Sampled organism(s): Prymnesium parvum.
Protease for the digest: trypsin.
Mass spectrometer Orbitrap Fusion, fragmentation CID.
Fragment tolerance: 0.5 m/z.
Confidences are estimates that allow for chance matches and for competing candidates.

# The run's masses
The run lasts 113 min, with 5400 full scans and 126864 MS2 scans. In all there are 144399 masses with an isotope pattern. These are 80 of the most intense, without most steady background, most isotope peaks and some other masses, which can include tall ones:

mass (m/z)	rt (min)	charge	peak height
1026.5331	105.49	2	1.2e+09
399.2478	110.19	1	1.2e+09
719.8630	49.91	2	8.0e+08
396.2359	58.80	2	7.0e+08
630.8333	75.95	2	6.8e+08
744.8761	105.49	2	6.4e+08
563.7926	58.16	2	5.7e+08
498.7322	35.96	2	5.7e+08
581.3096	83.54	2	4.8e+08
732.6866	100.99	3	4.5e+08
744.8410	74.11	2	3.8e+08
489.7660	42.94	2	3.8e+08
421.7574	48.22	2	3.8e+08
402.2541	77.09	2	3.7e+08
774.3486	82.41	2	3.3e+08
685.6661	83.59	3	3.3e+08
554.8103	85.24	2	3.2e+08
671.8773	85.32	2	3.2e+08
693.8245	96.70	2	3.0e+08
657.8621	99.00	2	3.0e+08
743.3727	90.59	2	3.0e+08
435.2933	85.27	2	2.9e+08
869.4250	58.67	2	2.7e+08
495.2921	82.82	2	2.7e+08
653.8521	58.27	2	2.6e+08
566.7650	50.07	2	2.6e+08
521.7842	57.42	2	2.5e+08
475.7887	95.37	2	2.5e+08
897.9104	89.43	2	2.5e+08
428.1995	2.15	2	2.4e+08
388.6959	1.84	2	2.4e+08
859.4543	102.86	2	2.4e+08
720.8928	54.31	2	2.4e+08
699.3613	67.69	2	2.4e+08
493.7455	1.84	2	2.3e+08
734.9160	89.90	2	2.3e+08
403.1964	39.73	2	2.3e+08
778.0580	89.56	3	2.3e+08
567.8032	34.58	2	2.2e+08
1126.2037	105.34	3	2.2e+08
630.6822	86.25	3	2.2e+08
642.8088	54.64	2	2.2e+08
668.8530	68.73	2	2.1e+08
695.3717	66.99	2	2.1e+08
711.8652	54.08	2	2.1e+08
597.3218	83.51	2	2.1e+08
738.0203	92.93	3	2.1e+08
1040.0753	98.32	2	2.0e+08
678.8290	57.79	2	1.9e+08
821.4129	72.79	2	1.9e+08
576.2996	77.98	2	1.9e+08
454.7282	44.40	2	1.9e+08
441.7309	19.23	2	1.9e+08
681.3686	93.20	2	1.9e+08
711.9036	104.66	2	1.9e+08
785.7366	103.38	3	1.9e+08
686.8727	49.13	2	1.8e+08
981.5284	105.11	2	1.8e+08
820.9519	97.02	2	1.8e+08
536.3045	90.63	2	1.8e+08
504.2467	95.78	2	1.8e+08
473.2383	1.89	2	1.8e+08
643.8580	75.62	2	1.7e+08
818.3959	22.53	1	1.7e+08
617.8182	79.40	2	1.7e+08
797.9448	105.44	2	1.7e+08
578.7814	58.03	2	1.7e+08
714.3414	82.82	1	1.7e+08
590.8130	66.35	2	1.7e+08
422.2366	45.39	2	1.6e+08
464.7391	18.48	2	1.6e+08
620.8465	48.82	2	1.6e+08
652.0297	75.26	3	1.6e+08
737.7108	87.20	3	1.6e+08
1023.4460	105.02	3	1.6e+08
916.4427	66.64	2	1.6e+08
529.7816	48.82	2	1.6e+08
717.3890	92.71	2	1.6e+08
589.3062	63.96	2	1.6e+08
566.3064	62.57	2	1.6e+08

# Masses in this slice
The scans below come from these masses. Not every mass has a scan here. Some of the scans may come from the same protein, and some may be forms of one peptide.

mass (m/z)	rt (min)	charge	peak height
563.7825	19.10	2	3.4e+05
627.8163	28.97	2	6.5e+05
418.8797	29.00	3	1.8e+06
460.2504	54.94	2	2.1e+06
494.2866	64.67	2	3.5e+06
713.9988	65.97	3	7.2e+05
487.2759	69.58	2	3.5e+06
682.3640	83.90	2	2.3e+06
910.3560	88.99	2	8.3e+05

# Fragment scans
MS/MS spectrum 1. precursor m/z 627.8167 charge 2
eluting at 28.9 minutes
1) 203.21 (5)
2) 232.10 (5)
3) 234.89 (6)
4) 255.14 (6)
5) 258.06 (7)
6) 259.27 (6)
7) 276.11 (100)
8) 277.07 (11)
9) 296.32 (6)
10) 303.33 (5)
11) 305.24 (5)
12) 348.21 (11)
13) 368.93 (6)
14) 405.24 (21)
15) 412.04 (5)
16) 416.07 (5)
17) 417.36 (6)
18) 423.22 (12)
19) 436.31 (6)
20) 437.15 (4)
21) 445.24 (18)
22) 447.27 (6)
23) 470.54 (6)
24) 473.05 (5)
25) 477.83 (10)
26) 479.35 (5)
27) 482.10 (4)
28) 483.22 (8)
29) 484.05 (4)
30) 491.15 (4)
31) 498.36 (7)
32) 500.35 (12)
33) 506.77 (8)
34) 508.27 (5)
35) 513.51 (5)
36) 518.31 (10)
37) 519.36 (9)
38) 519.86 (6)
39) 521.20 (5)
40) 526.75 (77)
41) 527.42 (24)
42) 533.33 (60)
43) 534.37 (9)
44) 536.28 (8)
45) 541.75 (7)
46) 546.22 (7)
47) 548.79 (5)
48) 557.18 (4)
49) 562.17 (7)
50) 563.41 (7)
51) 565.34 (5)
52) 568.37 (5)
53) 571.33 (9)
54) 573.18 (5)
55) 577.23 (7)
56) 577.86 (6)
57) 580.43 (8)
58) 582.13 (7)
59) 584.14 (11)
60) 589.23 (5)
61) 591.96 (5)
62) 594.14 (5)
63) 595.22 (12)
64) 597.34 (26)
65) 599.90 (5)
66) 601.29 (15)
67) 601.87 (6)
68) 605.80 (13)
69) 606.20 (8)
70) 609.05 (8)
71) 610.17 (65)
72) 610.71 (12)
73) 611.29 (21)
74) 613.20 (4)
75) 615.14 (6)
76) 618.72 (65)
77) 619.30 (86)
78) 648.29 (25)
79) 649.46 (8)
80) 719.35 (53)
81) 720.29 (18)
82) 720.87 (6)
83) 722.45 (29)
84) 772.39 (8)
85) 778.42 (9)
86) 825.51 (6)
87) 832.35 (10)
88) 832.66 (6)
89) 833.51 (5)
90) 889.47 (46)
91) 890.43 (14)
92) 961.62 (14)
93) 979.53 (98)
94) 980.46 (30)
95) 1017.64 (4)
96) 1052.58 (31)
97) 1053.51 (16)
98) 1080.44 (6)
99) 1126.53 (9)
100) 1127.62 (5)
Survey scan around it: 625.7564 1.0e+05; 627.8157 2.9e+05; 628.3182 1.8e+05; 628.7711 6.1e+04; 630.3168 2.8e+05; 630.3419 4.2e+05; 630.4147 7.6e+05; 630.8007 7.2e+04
Leading candidate: TTYGLADKETR (almost certain, 99%)
From: Lysine--tRNA ligase (AB1Y20_018299, A0AB34JPL7)
Identified fragments: y2 = 276.11, y4 = 533.33, y5 = 648.29, y6 = 719.35, y8 = 889.47, y8(2+) = 445.24, y9 = 1052.58, y9(2+) = 526.75, b2 = 203.21, b4 = 423.22, b5 = 536.28, b7 = 722.45, b9 = 979.53, b3-18 = 348.21, b5-18 = 518.31, b6-18 = 589.23, a5 = 508.27, y3 or b4-18 = 405.24, y7 or b8-18 = 832.35, prec-18(2+) = 619.30, y4 13C = 534.37, y5 13C = 649.46, y6 13C = 720.29, y8 13C = 890.43, b9 13C = 980.46, y9 13C = 1053.51

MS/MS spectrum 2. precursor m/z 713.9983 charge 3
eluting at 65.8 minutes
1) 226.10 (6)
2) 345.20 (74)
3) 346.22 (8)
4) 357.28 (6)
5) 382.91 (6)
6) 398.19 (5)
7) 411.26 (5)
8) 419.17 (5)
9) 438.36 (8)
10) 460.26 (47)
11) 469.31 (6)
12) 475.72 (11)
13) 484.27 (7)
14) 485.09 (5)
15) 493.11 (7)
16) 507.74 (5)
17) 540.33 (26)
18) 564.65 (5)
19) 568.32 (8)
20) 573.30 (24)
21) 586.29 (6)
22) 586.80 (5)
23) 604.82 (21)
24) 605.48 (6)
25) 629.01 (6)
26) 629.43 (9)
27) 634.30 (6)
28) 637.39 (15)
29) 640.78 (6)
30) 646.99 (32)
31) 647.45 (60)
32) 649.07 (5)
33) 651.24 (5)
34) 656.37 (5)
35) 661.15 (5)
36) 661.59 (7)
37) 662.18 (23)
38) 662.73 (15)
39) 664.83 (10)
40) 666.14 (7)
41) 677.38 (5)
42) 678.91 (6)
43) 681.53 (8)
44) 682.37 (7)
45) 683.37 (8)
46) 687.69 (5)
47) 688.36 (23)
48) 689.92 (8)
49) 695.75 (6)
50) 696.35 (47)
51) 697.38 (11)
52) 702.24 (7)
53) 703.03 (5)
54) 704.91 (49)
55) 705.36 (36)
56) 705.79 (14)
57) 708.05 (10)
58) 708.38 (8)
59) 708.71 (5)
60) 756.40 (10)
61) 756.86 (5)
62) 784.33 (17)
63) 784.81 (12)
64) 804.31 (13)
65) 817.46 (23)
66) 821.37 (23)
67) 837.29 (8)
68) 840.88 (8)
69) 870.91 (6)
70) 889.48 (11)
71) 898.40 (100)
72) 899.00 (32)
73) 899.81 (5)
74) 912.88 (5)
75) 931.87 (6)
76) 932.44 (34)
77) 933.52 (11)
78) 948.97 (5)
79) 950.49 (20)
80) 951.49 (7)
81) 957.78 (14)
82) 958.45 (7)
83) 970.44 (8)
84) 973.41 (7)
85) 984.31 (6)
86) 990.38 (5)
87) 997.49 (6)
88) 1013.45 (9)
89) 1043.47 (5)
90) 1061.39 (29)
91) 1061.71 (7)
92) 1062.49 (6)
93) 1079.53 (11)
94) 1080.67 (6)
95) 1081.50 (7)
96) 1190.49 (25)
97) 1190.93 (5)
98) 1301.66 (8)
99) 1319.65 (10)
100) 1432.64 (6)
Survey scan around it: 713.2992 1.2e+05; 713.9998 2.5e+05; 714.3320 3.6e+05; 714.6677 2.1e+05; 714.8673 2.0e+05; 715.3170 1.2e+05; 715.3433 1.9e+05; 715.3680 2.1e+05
Leading candidate: PKPDAGAALEEEDEDIDPTK (almost certain, 99%)
From: Lysine--tRNA ligase (AB1Y20_018299, A0AB34JPL7)
Identified fragments: y3 = 345.20, y4 = 460.26, y5 = 573.30, y6 = 688.36, y7 = 817.46, y8 = 932.44, y9 = 1061.39, y10 = 1190.49, y11 = 1319.65, y12 = 1432.64, y18(2+) = 957.78, b2 = 226.10, b4 = 438.36, b7 = 637.39, b8 = 708.38, b9 = 821.37, b9(2+) = 411.26, b10 = 950.49, b10(2+) = 475.72, b11 = 1079.53, b11(2+) = 540.33, b12(2+) = 604.82, b13(2+) = 662.18, b15(2+) = 784.33, b16(2+) = 840.88, b17(2+) = 898.40, b19(2+) = 997.49, y9-18 = 1043.47, b17-18(2+) = 889.48, y19-17(2+) or y19-18(2+) = 1013.45, y8 13C = 933.52, b10 13C = 951.49, b11 13C = 1080.67

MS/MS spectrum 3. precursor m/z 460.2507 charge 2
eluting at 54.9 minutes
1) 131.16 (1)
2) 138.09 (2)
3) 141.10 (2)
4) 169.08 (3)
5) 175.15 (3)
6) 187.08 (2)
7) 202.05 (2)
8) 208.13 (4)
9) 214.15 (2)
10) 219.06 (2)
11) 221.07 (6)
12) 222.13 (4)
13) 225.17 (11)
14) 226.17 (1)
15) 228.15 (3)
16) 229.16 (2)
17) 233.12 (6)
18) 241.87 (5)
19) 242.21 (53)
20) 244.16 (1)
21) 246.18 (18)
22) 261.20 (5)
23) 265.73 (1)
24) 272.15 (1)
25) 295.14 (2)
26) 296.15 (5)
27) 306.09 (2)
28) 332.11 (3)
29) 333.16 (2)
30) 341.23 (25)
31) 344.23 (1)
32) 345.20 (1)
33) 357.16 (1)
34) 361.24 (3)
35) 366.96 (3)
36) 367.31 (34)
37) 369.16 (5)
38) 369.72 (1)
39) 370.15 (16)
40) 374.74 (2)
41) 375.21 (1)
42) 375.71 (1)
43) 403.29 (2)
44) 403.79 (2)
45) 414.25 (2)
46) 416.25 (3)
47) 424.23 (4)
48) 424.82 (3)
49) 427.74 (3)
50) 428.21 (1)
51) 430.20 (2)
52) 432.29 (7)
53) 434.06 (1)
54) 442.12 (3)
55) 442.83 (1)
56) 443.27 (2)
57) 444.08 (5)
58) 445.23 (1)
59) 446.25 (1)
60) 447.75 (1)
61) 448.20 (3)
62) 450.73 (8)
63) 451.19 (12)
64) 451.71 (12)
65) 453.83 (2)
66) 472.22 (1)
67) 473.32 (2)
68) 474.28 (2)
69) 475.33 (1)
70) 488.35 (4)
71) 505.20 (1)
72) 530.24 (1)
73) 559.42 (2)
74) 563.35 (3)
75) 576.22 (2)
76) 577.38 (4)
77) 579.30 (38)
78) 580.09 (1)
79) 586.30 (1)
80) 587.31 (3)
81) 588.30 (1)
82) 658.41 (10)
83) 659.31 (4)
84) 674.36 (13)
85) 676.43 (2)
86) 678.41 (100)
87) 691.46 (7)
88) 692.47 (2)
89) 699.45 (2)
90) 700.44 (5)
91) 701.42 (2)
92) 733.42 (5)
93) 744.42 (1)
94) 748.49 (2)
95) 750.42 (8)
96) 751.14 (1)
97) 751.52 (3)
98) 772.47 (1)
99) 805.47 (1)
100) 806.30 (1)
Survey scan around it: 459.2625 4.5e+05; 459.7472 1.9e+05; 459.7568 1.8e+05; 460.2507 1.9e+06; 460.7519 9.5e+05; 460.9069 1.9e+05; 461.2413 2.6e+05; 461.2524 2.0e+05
Leading candidate: LQVFADAR (almost certain, 99%)
From: Lysine--tRNA ligase (AB1Y20_018299, A0AB34JPL7)
Identified fragments: y1 = 175.15, y2 = 246.18, y3 = 361.24, y4 = 432.29, y5 = 579.30, y6 = 678.41, b2 = 242.21, b3 = 341.23, b4 = 488.35, b6 = 674.36, y2-18 = 228.15, b2-17 = 225.17, prec-18(2+) = 451.19

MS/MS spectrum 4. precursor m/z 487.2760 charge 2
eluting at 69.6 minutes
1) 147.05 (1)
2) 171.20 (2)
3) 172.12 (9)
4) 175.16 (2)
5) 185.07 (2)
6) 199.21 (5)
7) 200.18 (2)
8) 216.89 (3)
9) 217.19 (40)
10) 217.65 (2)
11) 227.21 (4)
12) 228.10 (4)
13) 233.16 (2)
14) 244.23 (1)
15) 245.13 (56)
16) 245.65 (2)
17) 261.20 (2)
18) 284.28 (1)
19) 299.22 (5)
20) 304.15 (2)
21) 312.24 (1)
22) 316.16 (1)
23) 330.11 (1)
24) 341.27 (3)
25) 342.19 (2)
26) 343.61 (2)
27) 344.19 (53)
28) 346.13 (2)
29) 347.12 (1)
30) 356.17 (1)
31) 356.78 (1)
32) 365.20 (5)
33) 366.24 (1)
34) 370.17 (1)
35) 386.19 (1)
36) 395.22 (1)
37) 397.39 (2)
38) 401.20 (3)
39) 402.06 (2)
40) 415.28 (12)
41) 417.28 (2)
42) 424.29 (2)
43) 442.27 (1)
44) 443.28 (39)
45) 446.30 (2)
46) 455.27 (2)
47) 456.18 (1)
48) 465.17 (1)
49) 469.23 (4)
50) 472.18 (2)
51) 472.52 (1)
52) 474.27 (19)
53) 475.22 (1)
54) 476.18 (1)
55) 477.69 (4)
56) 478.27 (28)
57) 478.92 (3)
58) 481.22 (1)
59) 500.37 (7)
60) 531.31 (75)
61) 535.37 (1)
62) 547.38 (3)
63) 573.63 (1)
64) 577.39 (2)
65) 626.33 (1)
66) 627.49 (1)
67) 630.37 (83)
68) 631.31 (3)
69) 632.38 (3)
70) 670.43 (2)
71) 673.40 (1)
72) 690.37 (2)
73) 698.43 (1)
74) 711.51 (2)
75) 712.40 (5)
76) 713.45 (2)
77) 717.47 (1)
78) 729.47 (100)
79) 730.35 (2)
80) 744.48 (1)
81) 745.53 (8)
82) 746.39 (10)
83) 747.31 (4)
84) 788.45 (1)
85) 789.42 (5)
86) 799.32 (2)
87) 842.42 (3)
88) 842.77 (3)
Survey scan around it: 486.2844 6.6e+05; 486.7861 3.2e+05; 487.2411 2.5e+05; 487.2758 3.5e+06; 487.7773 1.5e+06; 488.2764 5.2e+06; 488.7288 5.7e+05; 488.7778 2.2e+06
Leading candidate: MLVVGGLER (almost certain, 99%)
From: Lysine--tRNA ligase (AB1Y20_018299, A0AB34JPL7)
Identified fragments: y2 = 304.15, y3 = 417.28, y4 = 474.27, y5 = 531.31, y6 = 630.37, y7 = 729.47, y7(2+) = 365.20, y8 = 842.42, b2 = 245.13, b3 = 344.19, b4 = 443.28, b5 = 500.37, b7 = 670.43, b8 = 799.32, y7-17 = 712.40, b2-18 = 227.21, a2 = 217.19, a4 = 415.28, prec-18(2+) = 478.27, y4 13C = 475.22, y6 13C = 631.31, y7-17 13C = 713.45, y7 13C = 730.35

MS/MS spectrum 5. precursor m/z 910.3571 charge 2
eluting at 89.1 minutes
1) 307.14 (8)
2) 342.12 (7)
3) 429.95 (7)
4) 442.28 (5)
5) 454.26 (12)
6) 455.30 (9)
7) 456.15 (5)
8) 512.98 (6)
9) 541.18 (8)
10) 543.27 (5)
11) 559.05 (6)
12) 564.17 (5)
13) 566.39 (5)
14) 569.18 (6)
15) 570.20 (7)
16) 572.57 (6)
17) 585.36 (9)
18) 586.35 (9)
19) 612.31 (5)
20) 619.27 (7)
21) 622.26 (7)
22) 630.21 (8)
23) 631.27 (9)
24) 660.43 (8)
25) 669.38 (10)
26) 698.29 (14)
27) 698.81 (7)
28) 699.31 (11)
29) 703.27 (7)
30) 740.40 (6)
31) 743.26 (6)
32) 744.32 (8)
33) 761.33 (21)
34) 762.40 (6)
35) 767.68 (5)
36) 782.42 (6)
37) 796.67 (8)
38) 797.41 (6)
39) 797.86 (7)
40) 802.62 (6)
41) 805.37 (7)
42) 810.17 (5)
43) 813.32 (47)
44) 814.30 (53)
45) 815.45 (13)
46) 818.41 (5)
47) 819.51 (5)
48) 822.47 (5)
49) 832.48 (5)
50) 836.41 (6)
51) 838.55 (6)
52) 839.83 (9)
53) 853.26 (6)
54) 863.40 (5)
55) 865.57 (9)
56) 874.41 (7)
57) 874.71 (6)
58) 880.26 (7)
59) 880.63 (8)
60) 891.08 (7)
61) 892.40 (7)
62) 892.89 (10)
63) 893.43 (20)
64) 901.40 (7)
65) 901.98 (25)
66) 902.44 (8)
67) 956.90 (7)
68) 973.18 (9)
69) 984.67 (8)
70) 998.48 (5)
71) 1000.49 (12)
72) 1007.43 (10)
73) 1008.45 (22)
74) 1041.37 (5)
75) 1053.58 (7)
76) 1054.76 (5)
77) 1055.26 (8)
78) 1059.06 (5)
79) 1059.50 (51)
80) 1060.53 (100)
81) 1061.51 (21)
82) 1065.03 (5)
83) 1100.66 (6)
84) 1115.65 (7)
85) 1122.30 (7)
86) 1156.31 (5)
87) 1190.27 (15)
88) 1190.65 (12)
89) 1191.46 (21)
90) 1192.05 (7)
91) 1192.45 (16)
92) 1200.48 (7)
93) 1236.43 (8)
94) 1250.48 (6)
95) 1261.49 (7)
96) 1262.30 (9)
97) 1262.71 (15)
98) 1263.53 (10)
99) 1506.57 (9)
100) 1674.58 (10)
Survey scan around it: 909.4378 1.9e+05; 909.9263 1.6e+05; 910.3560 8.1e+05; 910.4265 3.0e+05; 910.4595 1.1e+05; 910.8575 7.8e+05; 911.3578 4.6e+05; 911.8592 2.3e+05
Leading candidate: AAGDDEAMFVDEDFC[Carbamidomethyl]K (almost certain, 99%)
From: Lysine--tRNA ligase (AB1Y20_018299, A0AB34JPL7)
Identified fragments: y2 = 307.14, y3 = 454.26, y4 = 569.18, y5 = 698.29, y6 = 813.32, y8 = 1059.50, y9 = 1190.65, y10 = 1261.49, y10(2+) = 631.27, b7 = 630.21, b8 = 761.33, b10 = 1007.43, y8-18 = 1041.37, b6-18 = 541.18, b7-18 = 612.31, b8-18 = 743.26, y12-18(2+) or b8-17 = 744.32, prec-18(2+) = 901.40, b8 13C = 762.40

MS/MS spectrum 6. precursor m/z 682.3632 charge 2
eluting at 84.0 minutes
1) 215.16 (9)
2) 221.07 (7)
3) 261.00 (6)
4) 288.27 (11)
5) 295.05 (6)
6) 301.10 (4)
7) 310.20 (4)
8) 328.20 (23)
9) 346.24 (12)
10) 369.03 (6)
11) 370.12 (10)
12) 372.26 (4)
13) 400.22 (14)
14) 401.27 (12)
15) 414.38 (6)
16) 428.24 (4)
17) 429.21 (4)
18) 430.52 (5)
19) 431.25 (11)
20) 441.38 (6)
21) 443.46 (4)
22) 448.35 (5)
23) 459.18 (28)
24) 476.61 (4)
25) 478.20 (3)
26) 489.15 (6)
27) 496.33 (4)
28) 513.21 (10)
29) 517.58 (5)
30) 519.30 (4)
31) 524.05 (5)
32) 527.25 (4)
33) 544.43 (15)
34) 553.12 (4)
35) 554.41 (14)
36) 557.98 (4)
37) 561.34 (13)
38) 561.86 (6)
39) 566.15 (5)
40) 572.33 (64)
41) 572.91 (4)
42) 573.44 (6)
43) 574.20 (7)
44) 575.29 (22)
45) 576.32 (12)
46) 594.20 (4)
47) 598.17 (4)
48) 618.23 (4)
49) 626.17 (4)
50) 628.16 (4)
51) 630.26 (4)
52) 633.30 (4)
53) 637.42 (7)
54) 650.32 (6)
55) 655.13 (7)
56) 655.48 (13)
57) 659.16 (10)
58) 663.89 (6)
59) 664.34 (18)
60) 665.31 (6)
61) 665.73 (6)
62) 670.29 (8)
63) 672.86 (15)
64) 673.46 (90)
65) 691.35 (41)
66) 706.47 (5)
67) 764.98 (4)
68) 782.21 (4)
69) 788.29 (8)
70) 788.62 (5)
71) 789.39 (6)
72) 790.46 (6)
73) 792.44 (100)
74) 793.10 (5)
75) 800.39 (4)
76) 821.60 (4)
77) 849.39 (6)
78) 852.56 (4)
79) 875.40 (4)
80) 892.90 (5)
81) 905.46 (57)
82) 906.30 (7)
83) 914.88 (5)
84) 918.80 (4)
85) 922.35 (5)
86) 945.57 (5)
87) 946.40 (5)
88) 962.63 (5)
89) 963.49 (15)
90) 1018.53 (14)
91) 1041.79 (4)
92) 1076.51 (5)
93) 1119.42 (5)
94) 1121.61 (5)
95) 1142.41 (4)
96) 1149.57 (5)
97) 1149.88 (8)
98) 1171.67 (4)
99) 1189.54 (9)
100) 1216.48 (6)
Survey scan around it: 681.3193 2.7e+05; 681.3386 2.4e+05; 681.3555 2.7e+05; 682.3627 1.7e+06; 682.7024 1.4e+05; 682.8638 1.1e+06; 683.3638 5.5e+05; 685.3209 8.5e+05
Leading candidate: LTMLLTDSNSIR (almost certain, 99%)
From: Lysine--tRNA ligase (AB1Y20_018299, A0AB34JPL7)
Identified fragments: y2 = 288.27, y5 = 576.32, y6 = 691.35, y7 = 792.44, y8 = 905.46, y9 = 1018.53, y10 = 1149.57, y10(2+) = 575.29, b2 = 215.16, b3 = 346.24, b4 = 459.18, b5 = 572.33, b7 = 788.29, b8 = 875.40, b10 = 1076.51, b11 = 1189.54, b3-18 = 328.20, b5-18 = 554.41, b6-18 = 655.48, b11-18 = 1171.67, a4 = 431.25, a5 = 544.43, prec-18(2+) = 673.46, y8 13C = 906.30

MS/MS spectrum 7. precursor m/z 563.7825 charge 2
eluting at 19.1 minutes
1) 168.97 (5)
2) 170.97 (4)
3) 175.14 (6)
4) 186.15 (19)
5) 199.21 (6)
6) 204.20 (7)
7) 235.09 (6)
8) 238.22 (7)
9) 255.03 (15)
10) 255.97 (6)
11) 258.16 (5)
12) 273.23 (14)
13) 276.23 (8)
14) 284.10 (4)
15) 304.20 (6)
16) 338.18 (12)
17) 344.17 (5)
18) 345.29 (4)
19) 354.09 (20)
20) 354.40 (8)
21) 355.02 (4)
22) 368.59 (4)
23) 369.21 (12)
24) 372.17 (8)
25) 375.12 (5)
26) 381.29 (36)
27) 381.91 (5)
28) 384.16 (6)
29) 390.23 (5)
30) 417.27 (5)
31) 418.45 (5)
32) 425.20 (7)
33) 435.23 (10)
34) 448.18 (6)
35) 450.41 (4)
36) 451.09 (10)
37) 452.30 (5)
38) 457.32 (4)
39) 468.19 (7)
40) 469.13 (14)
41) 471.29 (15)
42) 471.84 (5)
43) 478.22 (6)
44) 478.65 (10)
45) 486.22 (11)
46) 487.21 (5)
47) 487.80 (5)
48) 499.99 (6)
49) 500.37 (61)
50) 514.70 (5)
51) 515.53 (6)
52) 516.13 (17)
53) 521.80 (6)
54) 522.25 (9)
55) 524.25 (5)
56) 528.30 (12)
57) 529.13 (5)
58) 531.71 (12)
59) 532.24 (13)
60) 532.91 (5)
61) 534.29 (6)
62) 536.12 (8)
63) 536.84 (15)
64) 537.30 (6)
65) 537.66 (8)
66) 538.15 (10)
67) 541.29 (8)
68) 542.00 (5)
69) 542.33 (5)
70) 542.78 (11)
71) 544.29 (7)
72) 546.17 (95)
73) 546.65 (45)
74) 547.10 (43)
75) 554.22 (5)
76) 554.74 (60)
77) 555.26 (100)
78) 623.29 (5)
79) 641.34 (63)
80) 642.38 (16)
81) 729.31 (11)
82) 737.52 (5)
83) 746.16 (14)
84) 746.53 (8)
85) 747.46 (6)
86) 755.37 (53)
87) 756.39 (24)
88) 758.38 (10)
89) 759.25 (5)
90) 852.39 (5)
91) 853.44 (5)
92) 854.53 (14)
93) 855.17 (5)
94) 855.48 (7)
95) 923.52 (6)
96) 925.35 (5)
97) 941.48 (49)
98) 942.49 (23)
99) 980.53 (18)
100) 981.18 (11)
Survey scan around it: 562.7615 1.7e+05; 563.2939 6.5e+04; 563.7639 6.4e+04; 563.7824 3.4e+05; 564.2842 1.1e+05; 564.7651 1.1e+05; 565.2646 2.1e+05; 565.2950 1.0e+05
Leading candidate: GQSVNPYPHK (almost certain, 99%)
From: Lysine--tRNA ligase (AB1Y20_018299, A0AB34JPL7)
Identified fragments: y2 = 284.10, y3 = 381.29, y4 = 544.29, y5 = 641.34, y6 = 755.37, y7 = 854.53, y8 = 941.48, y8(2+) = 471.29, b2 = 186.15, b3 = 273.23, b4 = 372.17, b5 = 486.22, b7 = 746.53, b9 = 980.53, y8-18 = 923.52, b3-18 = 255.03, b4-18 = 354.09, b5-18 = 468.19, b5-17 = 469.13, b7-17 = 729.31, a4 = 344.17, prec-18(2+) = 555.26, y5 13C = 642.38, y6 13C = 756.39, y8 13C = 942.49

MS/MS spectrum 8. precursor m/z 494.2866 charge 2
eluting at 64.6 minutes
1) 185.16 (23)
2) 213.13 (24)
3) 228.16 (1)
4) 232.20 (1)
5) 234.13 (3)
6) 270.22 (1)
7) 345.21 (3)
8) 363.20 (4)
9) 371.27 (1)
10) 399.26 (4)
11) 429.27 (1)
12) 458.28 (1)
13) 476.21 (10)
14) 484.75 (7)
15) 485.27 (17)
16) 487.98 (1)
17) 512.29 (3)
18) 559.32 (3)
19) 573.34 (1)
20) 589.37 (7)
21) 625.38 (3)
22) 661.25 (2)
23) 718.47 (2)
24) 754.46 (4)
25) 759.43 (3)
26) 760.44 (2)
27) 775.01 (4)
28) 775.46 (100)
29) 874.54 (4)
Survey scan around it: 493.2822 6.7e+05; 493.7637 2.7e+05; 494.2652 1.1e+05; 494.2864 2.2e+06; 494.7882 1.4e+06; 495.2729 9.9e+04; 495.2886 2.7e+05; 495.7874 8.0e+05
Leading candidate: LVGELLESK (almost certain, 99%)
From: Lysine--tRNA ligase (AB1Y20_018299, A0AB34JPL7)
Identified fragments: y2 = 234.13, y3 = 363.20, y4 = 476.21, y5 = 589.37, y6 = 718.47, y7 = 775.46, y8 = 874.54, b2 = 213.13, b3 = 270.22, b4 = 399.26, b5 = 512.29, b6 = 625.38, b7 = 754.46, y3-18 = 345.21, y4-18 = 458.28, a2 = 185.16, prec-18(2+) = 485.27

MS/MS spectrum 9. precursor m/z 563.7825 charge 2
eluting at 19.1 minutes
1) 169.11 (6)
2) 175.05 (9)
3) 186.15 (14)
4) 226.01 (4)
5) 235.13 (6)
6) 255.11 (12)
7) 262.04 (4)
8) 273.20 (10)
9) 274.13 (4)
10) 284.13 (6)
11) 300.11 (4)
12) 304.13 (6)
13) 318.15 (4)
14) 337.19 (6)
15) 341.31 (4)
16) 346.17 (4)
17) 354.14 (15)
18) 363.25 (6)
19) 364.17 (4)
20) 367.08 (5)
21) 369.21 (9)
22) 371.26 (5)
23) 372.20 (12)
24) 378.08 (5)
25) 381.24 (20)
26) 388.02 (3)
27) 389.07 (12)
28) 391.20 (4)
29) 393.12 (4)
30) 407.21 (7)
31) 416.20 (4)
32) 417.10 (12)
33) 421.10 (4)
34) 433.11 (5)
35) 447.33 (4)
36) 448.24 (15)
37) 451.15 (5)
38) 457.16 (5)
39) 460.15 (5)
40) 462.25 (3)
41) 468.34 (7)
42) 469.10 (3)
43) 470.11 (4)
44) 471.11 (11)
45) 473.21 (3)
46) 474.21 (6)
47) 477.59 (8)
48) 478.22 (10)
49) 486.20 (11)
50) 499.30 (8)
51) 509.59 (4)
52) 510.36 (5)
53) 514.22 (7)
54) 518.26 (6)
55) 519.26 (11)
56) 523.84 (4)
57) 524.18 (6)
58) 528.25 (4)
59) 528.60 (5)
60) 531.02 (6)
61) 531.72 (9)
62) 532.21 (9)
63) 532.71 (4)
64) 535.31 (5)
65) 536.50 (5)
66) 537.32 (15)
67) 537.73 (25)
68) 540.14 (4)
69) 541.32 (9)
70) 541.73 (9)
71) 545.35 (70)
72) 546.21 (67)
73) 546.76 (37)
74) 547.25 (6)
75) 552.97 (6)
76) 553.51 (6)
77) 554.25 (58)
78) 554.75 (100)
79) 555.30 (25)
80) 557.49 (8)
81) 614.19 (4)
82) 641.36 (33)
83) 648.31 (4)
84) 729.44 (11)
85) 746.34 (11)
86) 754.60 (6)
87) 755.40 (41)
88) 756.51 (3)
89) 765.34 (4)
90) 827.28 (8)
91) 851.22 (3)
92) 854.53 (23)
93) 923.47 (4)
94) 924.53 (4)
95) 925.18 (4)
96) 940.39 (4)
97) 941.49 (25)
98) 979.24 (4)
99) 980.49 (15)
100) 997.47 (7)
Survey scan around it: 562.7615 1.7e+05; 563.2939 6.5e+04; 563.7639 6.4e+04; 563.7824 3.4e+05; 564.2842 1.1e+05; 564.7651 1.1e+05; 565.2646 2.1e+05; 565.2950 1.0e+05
The same precursor as scan 7 and at about the same time. Shared peaks include scan 7's b7, b9, y2, y3, y5, y6, y7 and y8.
Leading candidate: GQSVNPYPHK (almost certain, 99%)
From: Lysine--tRNA ligase (AB1Y20_018299, A0AB34JPL7)
Identified fragments: y2 = 284.13, y3 = 381.24, y5 = 641.36, y6 = 755.40, y7 = 854.53, y8 = 941.49, b2 = 186.15, b3 = 273.20, b4 = 372.20, b5 = 486.20, b7 = 746.34, b9 = 980.49, y3-18 = 363.25, y8-18 = 923.47, b2-17 = 169.11, b3-18 = 255.11, b4-18 = 354.14, prec-18(2+) = 554.75, y6 13C = 756.51

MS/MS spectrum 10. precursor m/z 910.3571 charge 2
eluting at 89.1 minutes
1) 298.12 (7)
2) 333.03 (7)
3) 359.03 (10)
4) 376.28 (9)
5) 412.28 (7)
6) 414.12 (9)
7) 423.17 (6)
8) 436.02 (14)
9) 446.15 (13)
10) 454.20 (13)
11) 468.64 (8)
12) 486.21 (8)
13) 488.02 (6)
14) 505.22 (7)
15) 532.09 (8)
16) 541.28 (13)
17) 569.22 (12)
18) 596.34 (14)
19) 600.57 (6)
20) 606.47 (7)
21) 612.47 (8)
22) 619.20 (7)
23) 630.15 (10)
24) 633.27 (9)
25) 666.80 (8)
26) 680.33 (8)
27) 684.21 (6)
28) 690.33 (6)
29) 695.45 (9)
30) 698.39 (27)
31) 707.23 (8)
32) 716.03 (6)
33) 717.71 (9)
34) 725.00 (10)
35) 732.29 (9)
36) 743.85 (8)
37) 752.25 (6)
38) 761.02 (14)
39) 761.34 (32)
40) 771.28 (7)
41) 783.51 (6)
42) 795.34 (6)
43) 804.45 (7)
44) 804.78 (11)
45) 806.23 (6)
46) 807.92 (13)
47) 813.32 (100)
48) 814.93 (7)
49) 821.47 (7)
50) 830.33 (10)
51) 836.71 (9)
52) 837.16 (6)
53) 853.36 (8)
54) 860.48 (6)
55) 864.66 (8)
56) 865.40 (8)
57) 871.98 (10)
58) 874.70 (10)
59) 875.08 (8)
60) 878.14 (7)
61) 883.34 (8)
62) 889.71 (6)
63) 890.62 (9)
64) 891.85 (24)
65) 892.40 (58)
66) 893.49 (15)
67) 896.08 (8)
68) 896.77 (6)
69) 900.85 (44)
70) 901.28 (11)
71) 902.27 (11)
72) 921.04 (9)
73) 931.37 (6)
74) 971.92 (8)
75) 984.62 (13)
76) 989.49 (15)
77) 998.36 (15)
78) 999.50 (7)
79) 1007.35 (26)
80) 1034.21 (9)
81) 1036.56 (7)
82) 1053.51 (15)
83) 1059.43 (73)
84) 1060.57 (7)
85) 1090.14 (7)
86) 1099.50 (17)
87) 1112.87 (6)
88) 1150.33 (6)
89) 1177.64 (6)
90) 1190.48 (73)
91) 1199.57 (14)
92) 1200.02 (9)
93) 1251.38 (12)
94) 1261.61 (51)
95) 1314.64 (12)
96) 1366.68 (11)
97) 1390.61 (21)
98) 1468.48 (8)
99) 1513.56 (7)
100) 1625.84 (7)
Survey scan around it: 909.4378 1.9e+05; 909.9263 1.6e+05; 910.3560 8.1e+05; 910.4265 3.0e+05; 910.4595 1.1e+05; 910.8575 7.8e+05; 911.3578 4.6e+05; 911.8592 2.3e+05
Same precursor as scan 5 and at about the same time. The peaks in common include scan 5's b10, y3, y4, y5, y6, y8, y9 and y10.
Leading candidate: AAGDDEAMFVDEDFC[Carbamidomethyl]K (almost certain, 99%)
From: Lysine--tRNA ligase (AB1Y20_018299, A0AB34JPL7)
Identified fragments: y3 = 454.20, y4 = 569.22, y5 = 698.39, y6 = 813.32, y8 = 1059.43, y9 = 1190.48, y10 = 1261.61, y11 = 1390.61, y15(2+) = 875.08, b7 = 630.15, b8 = 761.34, b10 = 1007.35, b12 = 1251.38, b13 = 1366.68, b14 = 1513.56, y5-18 = 680.33, y6-18 = 795.34, b5-18 = 412.28, b6-18 = 541.28, b10-18 = 989.49, prec-18(2+) = 901.28, y8 13C = 1060.57

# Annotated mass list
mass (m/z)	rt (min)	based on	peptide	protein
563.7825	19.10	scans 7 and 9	GQSVNPYPHK	Lysine--tRNA ligase (A0AB34JPL7)
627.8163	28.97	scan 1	TTYGLADKETR	Lysine--tRNA ligase (A0AB34JPL7)
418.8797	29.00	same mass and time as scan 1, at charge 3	TTYGLADKETR	Lysine--tRNA ligase (A0AB34JPL7)
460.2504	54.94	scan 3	LQVFADAR	Lysine--tRNA ligase (A0AB34JPL7)
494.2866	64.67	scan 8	LVGELLESK	Lysine--tRNA ligase (A0AB34JPL7)
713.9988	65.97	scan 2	PKPDAGAALEEEDEDIDPTK	Lysine--tRNA ligase (A0AB34JPL7)
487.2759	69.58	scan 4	MLVVGGLER	Lysine--tRNA ligase (A0AB34JPL7)
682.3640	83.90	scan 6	LTMLLTDSNSIR	Lysine--tRNA ligase (A0AB34JPL7)
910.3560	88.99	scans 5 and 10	AAGDDEAMFVDEDFC[Carbamidomethyl]K	Lysine--tRNA ligase (A0AB34JPL7)

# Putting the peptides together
- Scans 1, 2, 3, 4, 5, 6, 7, 8, 9 and 10: 8 peptides of Lysine--tRNA ligase (AB1Y20_018299, A0AB34JPL7). These scans cover residues 132-151, 165-174, 229-236, 300-310, 390-398, 531-539, 604-619 and 638-649 of its 661 residues.